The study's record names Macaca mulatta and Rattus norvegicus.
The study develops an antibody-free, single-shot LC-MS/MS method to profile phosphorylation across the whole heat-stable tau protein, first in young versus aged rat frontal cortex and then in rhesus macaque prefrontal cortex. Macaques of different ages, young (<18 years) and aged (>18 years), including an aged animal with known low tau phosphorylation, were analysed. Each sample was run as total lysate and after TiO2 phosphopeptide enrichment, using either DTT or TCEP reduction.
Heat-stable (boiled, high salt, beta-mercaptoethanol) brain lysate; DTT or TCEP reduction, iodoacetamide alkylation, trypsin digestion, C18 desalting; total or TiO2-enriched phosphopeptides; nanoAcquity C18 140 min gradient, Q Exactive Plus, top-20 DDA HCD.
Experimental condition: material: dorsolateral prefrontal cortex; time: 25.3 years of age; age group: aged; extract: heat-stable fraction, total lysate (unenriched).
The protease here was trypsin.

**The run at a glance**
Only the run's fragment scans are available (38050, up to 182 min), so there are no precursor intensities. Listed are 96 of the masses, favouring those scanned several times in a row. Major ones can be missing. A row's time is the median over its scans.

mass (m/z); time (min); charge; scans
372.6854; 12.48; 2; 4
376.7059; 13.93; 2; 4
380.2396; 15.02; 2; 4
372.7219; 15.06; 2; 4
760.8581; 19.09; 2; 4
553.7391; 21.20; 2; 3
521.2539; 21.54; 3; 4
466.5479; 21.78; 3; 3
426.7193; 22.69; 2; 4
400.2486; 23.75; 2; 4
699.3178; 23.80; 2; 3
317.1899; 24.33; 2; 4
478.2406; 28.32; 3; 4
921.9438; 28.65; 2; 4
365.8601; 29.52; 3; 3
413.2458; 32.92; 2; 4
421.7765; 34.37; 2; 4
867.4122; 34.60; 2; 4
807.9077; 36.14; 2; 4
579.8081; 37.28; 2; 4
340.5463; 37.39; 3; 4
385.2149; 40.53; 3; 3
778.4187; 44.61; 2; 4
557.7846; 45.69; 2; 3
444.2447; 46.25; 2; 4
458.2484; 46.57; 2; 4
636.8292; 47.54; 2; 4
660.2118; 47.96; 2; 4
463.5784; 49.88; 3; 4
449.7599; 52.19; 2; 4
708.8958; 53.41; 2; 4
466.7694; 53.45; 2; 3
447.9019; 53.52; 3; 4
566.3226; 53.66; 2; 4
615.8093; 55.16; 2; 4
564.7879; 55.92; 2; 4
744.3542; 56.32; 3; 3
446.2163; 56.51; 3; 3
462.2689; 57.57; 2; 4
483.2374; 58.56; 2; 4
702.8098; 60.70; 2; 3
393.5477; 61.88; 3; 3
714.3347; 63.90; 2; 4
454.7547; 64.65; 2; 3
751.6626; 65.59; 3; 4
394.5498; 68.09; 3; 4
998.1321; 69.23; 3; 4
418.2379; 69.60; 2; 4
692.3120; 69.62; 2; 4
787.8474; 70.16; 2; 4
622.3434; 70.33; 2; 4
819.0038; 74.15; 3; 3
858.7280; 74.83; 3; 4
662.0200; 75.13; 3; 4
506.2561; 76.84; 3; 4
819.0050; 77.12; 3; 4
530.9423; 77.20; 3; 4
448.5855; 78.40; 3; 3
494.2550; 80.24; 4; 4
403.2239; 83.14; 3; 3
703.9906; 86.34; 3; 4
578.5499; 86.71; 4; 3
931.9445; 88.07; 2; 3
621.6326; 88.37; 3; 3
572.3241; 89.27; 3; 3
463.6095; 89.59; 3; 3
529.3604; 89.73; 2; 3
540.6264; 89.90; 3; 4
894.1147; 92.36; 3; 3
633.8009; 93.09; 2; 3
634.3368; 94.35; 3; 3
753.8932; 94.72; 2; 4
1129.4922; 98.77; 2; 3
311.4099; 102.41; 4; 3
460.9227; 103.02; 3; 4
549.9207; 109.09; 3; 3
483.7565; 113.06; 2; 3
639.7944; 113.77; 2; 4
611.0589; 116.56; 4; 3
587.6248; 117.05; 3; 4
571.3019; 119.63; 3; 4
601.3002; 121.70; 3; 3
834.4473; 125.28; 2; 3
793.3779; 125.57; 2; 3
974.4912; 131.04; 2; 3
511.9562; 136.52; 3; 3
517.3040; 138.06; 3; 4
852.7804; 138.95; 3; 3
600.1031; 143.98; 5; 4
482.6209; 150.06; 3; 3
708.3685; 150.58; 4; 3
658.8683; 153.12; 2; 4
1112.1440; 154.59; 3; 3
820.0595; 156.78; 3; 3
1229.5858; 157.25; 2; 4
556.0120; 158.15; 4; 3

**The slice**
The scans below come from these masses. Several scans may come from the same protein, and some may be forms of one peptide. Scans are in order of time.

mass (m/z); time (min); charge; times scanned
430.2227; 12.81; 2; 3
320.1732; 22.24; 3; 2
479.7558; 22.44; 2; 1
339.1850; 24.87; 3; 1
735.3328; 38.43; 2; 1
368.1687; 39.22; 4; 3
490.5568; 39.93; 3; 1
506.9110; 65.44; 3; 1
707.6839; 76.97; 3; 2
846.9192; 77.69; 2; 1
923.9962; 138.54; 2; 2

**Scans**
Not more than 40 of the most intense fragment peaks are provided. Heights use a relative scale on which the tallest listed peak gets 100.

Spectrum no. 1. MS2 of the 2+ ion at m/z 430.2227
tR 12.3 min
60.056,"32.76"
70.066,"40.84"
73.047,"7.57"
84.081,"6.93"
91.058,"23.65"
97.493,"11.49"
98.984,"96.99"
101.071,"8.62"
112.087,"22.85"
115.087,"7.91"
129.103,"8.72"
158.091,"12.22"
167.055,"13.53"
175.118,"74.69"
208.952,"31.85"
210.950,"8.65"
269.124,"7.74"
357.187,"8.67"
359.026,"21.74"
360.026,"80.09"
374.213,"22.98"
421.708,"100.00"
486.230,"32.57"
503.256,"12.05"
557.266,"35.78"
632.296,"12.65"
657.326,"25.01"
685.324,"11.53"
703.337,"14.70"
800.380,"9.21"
Peaks accounted for: y1+ +R at 175.118, y3+ +AQ at 374.213, y4+ +E at 503.256, y5+ +E at 632.296, y6+ +A at 703.337, b3+ +RAE at 357.187, b4+ +E at 486.230, b5+ +A at 557.266, b6+ +Q at 685.324, y1-NH3+ at 158.091, a6+ at 657.326, p-NH3++ at 421.708, Q immonium at 101.071, R-NH3 immonium at 112.087
Sequence: RAEEAQR, high

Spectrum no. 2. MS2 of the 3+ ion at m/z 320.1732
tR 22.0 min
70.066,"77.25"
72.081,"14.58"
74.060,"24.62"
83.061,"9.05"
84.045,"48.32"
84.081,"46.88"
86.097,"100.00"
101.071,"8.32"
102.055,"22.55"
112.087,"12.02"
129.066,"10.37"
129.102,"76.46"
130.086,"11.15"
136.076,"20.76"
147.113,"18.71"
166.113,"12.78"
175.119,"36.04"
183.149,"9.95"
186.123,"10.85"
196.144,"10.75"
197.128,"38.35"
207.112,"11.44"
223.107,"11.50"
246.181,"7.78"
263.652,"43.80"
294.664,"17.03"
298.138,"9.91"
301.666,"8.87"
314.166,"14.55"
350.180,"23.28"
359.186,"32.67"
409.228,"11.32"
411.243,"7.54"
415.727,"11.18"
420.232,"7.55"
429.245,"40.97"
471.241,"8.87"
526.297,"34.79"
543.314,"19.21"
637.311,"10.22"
Peaks accounted for: y1+ +R at 175.119, y2++ +R at 166.113, y4++ +QE at 294.664, y5++ +E at 359.186, y6++ +L at 415.727, y5-H2O++ at 350.180, a1+ at 101.071, p-H2O+++ at 314.166, E-H2O immonium at 84.045, L/I immonium at 86.097, E immonium at 102.055, R-NH3 immonium at 112.087
Sequence: QLEQERR, high

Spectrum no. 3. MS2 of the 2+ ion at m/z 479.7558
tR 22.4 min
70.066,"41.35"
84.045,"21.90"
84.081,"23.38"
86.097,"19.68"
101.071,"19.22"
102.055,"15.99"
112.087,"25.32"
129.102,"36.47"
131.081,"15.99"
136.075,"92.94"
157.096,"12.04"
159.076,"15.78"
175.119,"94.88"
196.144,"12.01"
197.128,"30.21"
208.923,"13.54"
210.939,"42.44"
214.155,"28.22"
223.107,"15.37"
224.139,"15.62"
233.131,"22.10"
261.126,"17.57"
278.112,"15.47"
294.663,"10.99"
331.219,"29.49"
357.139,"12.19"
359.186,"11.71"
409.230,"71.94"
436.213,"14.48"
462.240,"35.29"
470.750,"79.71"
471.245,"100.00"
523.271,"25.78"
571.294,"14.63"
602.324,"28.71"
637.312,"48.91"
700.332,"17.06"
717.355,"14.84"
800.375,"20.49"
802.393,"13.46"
Same neutral mass as scan 2, in a different charge state and at about the same time. Recurring here: scan 2's y1+, y4++ and y5++.
Peaks accounted for: y1+ +R at 175.119, y2+ +R at 331.219, y4++ +QE at 294.663, y5+ +E at 717.355, y5++ at 359.186, y4-NH3+ at 571.294, y5-NH3+ at 700.332, b2-H2O+ at 224.139, a1+ at 101.071, a2+ at 214.155, p-H2O++ at 470.750, p-NH3++ at 471.245, E-H2O immonium at 84.045, L/I immonium at 86.097, E immonium at 102.055, R-NH3 immonium at 112.087
Sequence: QLEQERR, fairly high

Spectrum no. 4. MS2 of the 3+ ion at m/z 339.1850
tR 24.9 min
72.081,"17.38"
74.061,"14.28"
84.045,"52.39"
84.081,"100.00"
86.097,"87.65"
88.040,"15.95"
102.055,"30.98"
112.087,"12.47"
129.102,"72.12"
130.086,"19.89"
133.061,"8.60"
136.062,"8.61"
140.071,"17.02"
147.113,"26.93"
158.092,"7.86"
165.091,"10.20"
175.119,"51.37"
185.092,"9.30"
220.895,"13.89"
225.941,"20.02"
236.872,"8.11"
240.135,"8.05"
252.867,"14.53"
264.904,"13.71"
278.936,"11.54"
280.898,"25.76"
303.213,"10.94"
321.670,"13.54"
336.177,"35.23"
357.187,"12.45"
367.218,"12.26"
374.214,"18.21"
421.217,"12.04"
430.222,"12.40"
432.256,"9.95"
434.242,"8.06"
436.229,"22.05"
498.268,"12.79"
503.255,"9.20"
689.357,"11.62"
Relative to scan 1, the neutral mass is about 156.10 Da heavier. Shared peaks include that scan's y1+, y3+ and y4+.
Peaks accounted for: y1+ +R at 175.119, y3+ +AQ at 374.214, y4+ +E at 503.255, y7++ +RAE at 430.222, b5++ at 321.670, b6++ +A at 357.187, b7++ +Q at 421.217, y1-NH3+ at 158.092, b3-NH3+ at 367.218, E-H2O immonium at 84.045, E immonium at 102.055, R-NH3 immonium at 112.087
Sequence: RRAEEAQR, high

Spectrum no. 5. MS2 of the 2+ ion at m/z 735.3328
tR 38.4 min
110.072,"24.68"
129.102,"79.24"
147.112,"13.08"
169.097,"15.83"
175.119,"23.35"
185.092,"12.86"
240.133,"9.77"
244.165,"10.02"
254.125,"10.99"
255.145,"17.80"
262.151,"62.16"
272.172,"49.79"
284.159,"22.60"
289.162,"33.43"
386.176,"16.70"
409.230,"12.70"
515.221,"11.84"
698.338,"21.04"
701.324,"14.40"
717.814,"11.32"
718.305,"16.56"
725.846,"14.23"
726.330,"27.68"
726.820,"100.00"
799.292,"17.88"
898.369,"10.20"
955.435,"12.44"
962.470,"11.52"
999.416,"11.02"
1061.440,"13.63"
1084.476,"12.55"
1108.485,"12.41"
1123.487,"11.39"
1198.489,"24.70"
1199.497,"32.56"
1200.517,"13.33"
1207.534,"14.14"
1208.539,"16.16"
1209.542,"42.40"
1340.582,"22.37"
Peaks accounted for: y1+ +R at 175.119, y2+ +P at 272.172, y3+ +H at 409.230, y6+ +SAM at 698.338, y8+ +QE at 955.435, y9+ +E at 1084.476, y10+ +D at 1199.497, b3+ +NRD at 386.176, b4+ +E at 515.221, b9+ at 1061.440, b10+ +H at 1198.489, y2-NH3+ at 255.145, b2-NH3+ at 254.125, p-H2O++ at 726.330, p-NH3++ at 726.820, H immonium at 110.072
Sequence: NRDEQESAMHPR, high

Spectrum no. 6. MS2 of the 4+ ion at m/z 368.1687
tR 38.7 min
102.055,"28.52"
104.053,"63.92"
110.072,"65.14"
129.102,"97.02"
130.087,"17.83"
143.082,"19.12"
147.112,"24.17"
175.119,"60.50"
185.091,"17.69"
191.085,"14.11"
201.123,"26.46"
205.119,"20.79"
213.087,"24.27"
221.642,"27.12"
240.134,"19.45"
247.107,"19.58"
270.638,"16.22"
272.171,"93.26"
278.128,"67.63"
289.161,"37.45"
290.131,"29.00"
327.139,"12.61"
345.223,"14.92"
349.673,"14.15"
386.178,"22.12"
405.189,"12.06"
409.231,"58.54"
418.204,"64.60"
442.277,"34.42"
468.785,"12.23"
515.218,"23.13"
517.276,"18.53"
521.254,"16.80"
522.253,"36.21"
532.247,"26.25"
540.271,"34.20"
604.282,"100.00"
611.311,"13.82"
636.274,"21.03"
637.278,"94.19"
The same neutral mass as scan 5, in a different charge state and at about the same time. The peaks in common include scan 5's b3+, b4+, y1+, y2+ and y3+.
Peaks accounted for: y1+ +R at 175.119, y2+ +P at 272.171, y3+ +H at 409.231, y3++ at 205.119, y4+ +M at 540.271, y4++ at 270.638, y5+ +A at 611.311, y6++ +S at 349.673, b3+ +NRD at 386.178, b4+ +E at 515.218, y7-H2O++ at 405.189, E immonium at 102.055, M immonium at 104.053, H immonium at 110.072
Sequence: NRDEQESAMHPR, high

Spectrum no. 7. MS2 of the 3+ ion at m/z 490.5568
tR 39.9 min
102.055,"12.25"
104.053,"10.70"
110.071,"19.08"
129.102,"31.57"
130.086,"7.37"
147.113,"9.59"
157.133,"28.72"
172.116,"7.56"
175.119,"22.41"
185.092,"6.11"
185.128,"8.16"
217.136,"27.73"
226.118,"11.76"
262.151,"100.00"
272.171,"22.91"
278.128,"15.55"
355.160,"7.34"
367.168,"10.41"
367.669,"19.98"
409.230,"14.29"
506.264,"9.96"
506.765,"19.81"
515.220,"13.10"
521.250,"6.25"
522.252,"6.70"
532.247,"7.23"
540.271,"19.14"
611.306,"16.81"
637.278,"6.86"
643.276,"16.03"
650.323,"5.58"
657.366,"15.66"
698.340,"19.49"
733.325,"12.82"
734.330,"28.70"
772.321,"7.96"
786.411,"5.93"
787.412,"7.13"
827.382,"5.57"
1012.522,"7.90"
Same neutral mass as scan 5, at another charge, but 2 min later. Shared peaks include that scan's b4+, y1+, y2+, y3+ and y6+.
Peaks accounted for: y1+ +R at 175.119, y2+ +P at 272.171, y3+ +H at 409.230, y4+ +M at 540.271, y5+ +A at 611.306, y6+ +S at 698.340, y7+ +E at 827.382, b4+ at 515.220, b5+ +Q at 643.276, b6+ +E at 772.321, E immonium at 102.055, M immonium at 104.053, H immonium at 110.071
Sequence: NRDEQESAMHPR, high

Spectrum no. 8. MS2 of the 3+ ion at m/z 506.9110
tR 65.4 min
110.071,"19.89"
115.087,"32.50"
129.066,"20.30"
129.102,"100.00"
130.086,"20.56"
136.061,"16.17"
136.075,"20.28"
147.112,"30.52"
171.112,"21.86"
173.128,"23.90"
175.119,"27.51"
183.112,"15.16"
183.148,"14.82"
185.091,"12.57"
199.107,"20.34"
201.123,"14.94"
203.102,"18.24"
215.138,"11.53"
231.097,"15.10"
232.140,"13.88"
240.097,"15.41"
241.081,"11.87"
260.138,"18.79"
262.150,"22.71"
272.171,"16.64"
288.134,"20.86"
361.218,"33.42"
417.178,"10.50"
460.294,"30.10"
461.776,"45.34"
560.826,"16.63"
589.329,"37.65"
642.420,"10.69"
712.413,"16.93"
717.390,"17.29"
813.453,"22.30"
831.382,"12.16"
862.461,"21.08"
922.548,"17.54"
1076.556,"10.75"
Peaks accounted for: y1+ +R at 175.119, y2+ +S at 262.150, y3+ +V at 361.218, y5+ +EV at 589.329, y6+ +Q at 717.390, b2+ +TW at 288.134, b3+ +E at 417.178, a2+ at 260.138
Sequence: TWEEQQQEVVSR, high

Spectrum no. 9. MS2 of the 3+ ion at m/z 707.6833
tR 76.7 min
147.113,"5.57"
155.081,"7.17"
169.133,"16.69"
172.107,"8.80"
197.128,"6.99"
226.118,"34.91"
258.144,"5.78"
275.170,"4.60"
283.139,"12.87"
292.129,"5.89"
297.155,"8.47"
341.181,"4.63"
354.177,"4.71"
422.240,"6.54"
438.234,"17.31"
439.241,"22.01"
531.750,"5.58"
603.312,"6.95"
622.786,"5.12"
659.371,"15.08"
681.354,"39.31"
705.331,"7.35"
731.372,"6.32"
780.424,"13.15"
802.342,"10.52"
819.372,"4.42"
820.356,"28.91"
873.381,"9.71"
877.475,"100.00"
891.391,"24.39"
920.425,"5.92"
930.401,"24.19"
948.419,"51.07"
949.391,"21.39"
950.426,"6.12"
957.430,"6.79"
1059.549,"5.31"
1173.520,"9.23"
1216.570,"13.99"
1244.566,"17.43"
Peaks accounted for: y1+ +K at 147.113, y2+ +Q at 275.170, y3+ +Y at 438.234, y6+ +GSV at 681.354, y6++ at 341.181, y7+ +V at 780.424, y8+ +P at 877.475, y8++ at 439.241, b6+ at 705.331, b7+ +D at 820.356, b8+ +A at 891.391, b9+ +G at 948.419, b11+ +PQ at 1173.520, b12+ +A at 1244.566, b12++ at 622.786, y2-NH3+ at 258.144, y10-NH3+ at 1059.549, b7-H2O+ at 802.342, b8-H2O+ at 873.381, b9-H2O+ at 930.401, a9+ at 920.425, a12+ at 1216.570, internal GP at 155.081, internal PV-CO at 169.133, internal PV at 197.128, internal PQ at 226.118, internal GPQ at 283.139, internal YQ at 292.129, internal PQA at 297.155, internal AGPQ at 354.177, internal PVGSVY at 603.312
Sequence: ESGRFQDAGPQAPVGSVYQK, high

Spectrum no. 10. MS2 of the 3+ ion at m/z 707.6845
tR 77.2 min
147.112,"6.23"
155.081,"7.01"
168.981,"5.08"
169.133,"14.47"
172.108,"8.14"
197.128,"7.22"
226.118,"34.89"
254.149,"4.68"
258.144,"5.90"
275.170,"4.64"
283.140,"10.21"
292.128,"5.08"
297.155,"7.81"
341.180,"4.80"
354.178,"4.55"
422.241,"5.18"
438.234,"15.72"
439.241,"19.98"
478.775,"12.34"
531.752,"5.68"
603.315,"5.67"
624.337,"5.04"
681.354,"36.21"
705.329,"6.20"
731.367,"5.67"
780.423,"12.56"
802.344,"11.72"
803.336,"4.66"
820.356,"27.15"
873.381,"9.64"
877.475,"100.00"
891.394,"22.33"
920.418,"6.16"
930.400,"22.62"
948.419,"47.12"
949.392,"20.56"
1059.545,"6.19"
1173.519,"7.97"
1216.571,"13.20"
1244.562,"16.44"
Same precursor as scan 9. Recurring here: scan 9's y1+, y2+, y3+, y6+, y6++, y7+, y8+ and y8++.
Peaks accounted for: y1+ +K at 147.112, y2+ +Q at 275.170, y3+ +Y at 438.234, y5+ +SV at 624.337, y6+ +G at 681.354, y6++ at 341.180, y7+ +V at 780.423, y8+ +P at 877.475, y8++ at 439.241, b6+ at 705.329, b7+ +D at 820.356, b8+ +A at 891.394, b9+ +G at 948.419, b11+ +PQ at 1173.519, b12+ +A at 1244.562, y2-NH3+ at 258.144, y10-NH3+ at 1059.545, b7-H2O+ at 802.344, b7-NH3+ at 803.336, b8-H2O+ at 873.381, b9-H2O+ at 930.400, a9+ at 920.418, a12+ at 1216.571, internal GP at 155.081, internal PV-CO at 169.133, internal PV at 197.128, internal PQ at 226.118, internal PVG at 254.149, internal GPQ at 283.140, internal YQ at 292.128, internal PQA at 297.155, internal AGPQ at 354.178, internal PVGSVY at 603.315
Sequence: ESGRFQDAGPQAPVGSVYQK, high

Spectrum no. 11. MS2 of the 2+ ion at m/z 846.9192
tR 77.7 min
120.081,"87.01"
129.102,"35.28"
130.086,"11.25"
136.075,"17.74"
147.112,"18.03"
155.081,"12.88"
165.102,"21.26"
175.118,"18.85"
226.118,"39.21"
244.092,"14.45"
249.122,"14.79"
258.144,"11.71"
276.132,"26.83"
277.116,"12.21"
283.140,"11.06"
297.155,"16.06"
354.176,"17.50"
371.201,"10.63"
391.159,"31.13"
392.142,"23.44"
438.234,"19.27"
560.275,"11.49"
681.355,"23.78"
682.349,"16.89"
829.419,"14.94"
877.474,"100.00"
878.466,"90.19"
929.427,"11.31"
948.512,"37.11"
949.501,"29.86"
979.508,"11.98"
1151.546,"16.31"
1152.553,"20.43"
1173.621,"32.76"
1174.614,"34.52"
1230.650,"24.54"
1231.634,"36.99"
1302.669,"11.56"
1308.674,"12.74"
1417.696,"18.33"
Against scan 9, the neutral mass is about 428.20 Da lighter. Recurring here: scan 9's y1+, y3+, y6+ and y8+.
Peaks accounted for: y1+ +K at 147.112, y3+ +YQ at 438.234, y6+ +GSV at 681.355, y8+ +PV at 877.474, y9+ +A at 948.512, y11+ +PQ(deam) at 1174.614, y12+ +G at 1231.634, y13+ +A at 1302.669, y14+ +D at 1417.696, b2+ +FQ at 276.132, b3+ +D at 391.159, y1-H2O+ at 129.102, y1-NH3+ at 130.086, y2-NH3+ at 258.144, internal GP at 155.081, internal AGP at 226.118, internal QD at 244.092, F immonium at 120.081, Y immonium at 136.075
Sequence: FQDAGPQ(deam)APVGSVYQK, fairly high

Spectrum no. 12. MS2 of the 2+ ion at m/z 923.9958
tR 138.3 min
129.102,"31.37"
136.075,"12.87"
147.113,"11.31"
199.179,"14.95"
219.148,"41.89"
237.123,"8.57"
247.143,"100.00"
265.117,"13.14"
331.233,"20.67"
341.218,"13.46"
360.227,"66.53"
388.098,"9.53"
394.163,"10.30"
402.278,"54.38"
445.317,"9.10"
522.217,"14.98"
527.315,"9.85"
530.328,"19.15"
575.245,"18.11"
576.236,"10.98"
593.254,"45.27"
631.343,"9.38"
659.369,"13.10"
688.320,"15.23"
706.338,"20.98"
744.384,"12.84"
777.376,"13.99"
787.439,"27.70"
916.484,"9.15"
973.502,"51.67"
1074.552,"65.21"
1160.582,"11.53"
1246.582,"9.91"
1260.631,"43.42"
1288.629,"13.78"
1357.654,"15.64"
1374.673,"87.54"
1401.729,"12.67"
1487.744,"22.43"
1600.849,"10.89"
Peaks accounted for: y1+ +K at 147.113, y3+ +VR at 402.278, y7+ at 787.439, y8+ +E at 916.484, y9+ +G at 973.502, y10+ +T at 1074.552, y11+ +W at 1260.631, y12+ +N at 1374.673, y13+ +I at 1487.744, y13++ at 744.384, y14+ +L at 1600.849, b2+ +FV at 247.143, b3+ +L at 360.227, y1-H2O+ at 129.102, y12-NH3+ at 1357.654, a2+ at 219.148, internal LIN at 341.218
Sequence: FVLINWTGEGVNDVRK, high

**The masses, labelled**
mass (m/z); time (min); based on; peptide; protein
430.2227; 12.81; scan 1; RAEEAQR; DBNL
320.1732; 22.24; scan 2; QLEQERR; DBNL
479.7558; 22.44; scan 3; QLEQERR; DBNL
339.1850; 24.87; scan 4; RRAEEAQR; DBNL
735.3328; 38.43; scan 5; NRDEQESAMHPR; DBNL
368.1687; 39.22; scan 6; NRDEQESAMHPR; DBNL
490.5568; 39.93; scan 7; NRDEQESAMHPR; DBNL
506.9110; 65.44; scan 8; TWEEQQQEVVSR; DBNL
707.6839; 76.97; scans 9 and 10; ESGRFQDAGPQAPVGSVYQK; DBNL
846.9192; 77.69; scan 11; FQDAGPQ(deam)APVGSVYQK; DBNL
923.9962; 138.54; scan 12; FVLINWTGEGVNDVRK; DBNL

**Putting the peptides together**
- Scans 1, 2, 3, 4, 5, 6, 7, 8, 9, 10, 11 and 12: 8 peptides of Drebrin-like protein (DBNL, A0A1D5QWS7). These scans cover residues 79-94, 145-164, 196-210 and 236-259 of its 388 residues.